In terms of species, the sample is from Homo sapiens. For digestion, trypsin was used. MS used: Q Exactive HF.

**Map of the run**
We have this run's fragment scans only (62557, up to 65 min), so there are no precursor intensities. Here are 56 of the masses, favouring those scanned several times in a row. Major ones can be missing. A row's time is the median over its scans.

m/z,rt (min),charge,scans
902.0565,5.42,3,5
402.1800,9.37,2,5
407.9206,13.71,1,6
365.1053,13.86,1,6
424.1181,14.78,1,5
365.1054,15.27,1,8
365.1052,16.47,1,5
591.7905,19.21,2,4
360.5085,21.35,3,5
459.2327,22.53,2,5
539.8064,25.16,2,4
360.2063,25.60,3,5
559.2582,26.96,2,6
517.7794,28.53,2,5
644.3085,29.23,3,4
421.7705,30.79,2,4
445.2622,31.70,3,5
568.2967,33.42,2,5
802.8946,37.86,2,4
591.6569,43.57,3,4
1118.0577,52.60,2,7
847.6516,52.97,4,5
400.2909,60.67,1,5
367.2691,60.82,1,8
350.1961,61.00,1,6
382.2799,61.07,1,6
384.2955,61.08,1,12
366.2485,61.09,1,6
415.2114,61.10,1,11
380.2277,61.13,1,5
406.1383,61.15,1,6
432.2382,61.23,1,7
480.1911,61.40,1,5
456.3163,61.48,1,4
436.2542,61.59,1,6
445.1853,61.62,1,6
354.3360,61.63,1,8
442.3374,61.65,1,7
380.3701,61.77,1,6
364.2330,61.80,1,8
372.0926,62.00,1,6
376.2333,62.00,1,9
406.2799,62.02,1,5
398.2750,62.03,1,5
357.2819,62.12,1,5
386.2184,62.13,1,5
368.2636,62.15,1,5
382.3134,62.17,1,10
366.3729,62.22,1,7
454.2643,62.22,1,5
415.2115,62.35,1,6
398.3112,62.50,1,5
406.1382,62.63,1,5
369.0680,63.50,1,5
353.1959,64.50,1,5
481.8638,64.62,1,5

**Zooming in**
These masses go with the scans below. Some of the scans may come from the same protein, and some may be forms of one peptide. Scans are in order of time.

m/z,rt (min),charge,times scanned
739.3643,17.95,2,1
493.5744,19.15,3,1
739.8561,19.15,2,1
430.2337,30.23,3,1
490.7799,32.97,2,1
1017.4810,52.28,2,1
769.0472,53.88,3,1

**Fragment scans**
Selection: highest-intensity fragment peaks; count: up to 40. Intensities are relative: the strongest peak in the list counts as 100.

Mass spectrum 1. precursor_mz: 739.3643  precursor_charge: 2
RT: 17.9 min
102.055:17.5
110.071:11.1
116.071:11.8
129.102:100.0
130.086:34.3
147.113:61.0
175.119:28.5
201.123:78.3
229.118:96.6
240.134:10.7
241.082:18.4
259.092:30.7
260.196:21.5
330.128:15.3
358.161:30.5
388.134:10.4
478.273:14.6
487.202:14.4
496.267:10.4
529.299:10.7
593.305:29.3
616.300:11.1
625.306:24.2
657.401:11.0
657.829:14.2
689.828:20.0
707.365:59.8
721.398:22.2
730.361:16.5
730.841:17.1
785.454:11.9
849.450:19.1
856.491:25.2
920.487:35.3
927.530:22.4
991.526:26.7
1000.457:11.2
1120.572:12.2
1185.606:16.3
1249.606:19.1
Best hit: VEEEAAQKN[Deamidated]M[Oxidation]ALK (prob. 0.98)
Protein: Myosin-9 (MYH9, P35579)
Fragment assignments: 102.055: immonium E, 129.102: y1-18, 130.086: y1-17, 147.113: y1, 201.123: a2, 229.118: b2, 241.082: internal-EE-18, 259.092: internal-EE, 260.196: y2, 330.128: internal-EEA, 358.161: b3, 388.134: internal-EEE, 478.273: y4, 487.202: b4, 496.267: y9^2+, 529.299: y5-64, 593.305: y5, 616.300: y11-18^2+, 625.306: y11^2+, 657.829: y12-64^2+, 689.828: y12^2+, 707.365: precursor-64^2+, 721.398: y6, 730.361: precursor-18^2+, 730.841: precursor-17^2+, 785.454: y7-64, 849.450: y7, 856.491: y8-64, 920.487: y8, 927.530: y9-64, 991.526: y9, 1000.457: b9, 1120.572: y10, 1185.606: y11-64, 1249.606: y11

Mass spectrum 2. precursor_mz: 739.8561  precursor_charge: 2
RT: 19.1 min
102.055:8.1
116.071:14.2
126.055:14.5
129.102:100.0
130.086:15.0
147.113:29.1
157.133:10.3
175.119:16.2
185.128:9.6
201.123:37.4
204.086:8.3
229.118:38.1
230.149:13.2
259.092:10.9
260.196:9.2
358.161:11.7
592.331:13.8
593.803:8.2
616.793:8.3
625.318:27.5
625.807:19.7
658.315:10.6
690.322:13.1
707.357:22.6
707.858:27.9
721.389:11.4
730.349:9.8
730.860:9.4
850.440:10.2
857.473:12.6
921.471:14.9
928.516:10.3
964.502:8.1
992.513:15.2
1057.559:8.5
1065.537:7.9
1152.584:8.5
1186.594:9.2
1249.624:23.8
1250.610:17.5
Compared with scan 1, the neutral mass is about 0.98 Da heavier. Recurring here: scan 1's b2, b3, y1, y2 and y6. Shifted by that mass, divided by the ion's charge: scan 1's y7 to 850.440, y8 to 921.471, y9 to 992.513, y11 to 1250.610, y11^2+ to 625.807.
Best hit: VEEEAAQ[Deamidated]KN[Deamidated]M[Oxidation]ALK (prob. 0.99)
Protein: Myosin-9 (MYH9, P35579)
Fragment assignments: 102.055: immonium E, 129.102: y1-18, 130.086: y1-17, 147.113: y1, 201.123: a2, 229.118: b2, 260.196: y2, 358.161: b3, 593.803: y11-64^2+, 616.793: y11-18^2+, 625.807: y11^2+, 690.322: y12^2+, 707.858: precursor-64^2+, 721.389: y6, 730.860: precursor-18^2+, 850.440: y7, 857.473: y8-64, 921.471: y8, 928.516: y9-64, 992.513: y9, 1057.559: y10-64, 1186.594: y11-64, 1250.610: y11

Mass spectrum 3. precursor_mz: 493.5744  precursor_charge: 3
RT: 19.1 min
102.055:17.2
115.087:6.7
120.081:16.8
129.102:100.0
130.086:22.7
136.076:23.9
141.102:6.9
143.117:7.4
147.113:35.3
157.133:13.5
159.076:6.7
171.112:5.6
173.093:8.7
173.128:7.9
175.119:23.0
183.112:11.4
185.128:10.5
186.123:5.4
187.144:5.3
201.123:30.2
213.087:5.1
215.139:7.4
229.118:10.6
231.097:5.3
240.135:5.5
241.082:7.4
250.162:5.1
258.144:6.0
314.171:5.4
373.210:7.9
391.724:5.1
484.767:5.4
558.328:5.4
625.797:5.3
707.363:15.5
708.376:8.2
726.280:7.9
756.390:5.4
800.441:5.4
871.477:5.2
Best hit: VEEEAAQ[Deamidated]KN[Deamidated]M[Oxidation]ALK (prob. 0.30) / something unlisted (prob. 0.70)
Protein: Myosin-9 (MYH9, P35579), if the peptide is right
Fragment assignments: 102.055: immonium E, 129.102: y1-18, 130.086: y1-17, 147.113: y1, 201.123: a2, 229.118: b2, 625.797: y11^2+

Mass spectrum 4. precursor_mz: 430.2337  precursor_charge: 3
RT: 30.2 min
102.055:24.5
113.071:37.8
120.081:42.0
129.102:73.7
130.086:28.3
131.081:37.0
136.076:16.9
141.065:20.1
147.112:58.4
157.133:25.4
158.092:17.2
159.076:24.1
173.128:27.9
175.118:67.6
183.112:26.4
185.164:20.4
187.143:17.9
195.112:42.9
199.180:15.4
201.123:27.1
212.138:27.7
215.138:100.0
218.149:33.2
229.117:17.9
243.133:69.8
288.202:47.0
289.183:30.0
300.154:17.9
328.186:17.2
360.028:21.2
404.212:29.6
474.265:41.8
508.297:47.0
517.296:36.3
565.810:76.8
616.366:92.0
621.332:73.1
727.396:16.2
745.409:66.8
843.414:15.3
Best hit: GTDTLREVQ[Deamidated]LR (prob. 0.80) / something unlisted (prob. 0.20)
Protein: Cathepsin G (CTSG, P08311), if the peptide is right
Fragment assignments: 102.055: immonium E, 131.081: a2, 141.065: b2-18, 158.092: y1-17, 159.076: b2, 175.118: y1, 288.202: y2, 508.297: y8^2+, 565.810: y9^2+

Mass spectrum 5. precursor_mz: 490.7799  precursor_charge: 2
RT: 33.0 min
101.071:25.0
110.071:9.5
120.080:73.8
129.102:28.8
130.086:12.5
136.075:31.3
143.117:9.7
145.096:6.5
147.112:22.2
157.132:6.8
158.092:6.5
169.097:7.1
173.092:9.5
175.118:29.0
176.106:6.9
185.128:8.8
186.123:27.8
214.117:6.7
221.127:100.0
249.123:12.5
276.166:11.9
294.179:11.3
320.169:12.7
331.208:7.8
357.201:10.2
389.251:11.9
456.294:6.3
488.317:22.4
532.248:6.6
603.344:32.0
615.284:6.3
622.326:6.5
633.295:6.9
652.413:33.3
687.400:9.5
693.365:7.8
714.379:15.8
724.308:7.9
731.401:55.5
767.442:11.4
Best hit: NVN[Deamidated]PVALPR (prob. 0.98)
Protein: Cathepsin G (CTSG, P08311)
Fragment assignments: 158.092: y1-17, 175.118: y1, 186.123: a2, 214.117: b2, 456.294: y4, 652.413: y6, 767.442: y7

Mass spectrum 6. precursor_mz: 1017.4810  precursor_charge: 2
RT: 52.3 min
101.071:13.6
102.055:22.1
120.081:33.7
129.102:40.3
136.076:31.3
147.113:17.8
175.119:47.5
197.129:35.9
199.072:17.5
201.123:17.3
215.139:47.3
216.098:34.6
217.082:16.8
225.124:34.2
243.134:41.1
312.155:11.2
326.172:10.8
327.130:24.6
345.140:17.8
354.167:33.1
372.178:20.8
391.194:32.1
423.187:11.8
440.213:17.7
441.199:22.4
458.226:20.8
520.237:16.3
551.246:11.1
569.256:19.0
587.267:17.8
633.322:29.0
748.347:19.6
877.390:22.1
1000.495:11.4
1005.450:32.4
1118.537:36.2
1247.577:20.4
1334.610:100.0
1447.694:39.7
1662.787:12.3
Best hit: ELESQISELQEDLESER (prob. 0.99)
Protein: Myosin-9 (MYH9, P35579)
Fragment assignments: 101.071: immonium Q, 102.055: a1, 175.119: y1, 199.072: internal-ES-18, 201.123: internal-IS, 215.139: a2, 216.098: internal-SQ, 217.082: internal-ES, 225.124: b2-18, 243.134: b2, 327.130: internal-ESQ-18, 345.140: internal-ESQ, 354.167: b3-18, 372.178: b3, 391.194: y3, 441.199: b4-18, 458.226: internal-LESQ, 520.237: y4, 569.256: b5-18, 587.267: b5, 633.322: y5, 748.347: y6, 877.390: y7, 1005.450: y8, 1118.537: y9, 1247.577: y10, 1334.610: y11, 1447.694: y12, 1662.787: y14

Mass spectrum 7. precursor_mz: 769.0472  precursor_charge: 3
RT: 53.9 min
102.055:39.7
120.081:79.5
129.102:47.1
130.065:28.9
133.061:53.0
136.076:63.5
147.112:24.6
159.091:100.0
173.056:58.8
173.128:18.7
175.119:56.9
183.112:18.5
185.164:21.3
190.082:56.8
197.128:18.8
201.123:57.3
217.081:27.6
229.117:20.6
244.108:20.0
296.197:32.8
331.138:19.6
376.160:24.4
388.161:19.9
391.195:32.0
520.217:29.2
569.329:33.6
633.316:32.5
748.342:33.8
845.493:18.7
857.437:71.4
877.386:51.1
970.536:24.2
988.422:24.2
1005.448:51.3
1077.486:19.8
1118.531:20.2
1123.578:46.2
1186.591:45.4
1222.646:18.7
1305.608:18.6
Best hit: IRELESQ[Deamidated]ISELQEDLESER as its M+1 isotope (prob. 0.90)
Protein: Myosin-9 (MYH9, P35579)
Fragment assignments: 102.055: immonium E, 175.119: y1, 391.195: y3, 633.316: y5, 748.342: y6, 857.437: b7, 877.386: y7, 970.536: b8, 988.422: y8-17, 1005.448: y8, 1118.531: y9, 1186.591: b10

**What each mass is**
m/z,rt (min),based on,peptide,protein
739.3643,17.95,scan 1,VEEEAAQKN[Deamidated]M[Oxidation]ALK,MYH9
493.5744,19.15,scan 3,VEEEAAQ[Deamidated]KN[Deamidated]M[Oxidation]ALK (only a guess),"MYH9, if the peptide is right"
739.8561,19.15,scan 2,VEEEAAQ[Deamidated]KN[Deamidated]M[Oxidation]ALK,MYH9
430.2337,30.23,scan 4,GTDTLREVQ[Deamidated]LR (uncertain),"CTSG, if the peptide is right"
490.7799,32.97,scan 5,NVN[Deamidated]PVALPR,CTSG
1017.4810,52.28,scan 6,ELESQISELQEDLESER,MYH9
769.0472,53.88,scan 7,IRELESQ[Deamidated]ISELQEDLESER as its M+1 isotope,MYH9

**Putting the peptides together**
- Scans 1, 2, 6 and 7: 3 peptides of Myosin-9 (MYH9, P35579). These scans cover residues 1092-1104 and 1106-1124 of its 1960 residues. Scan 3 may belong here too.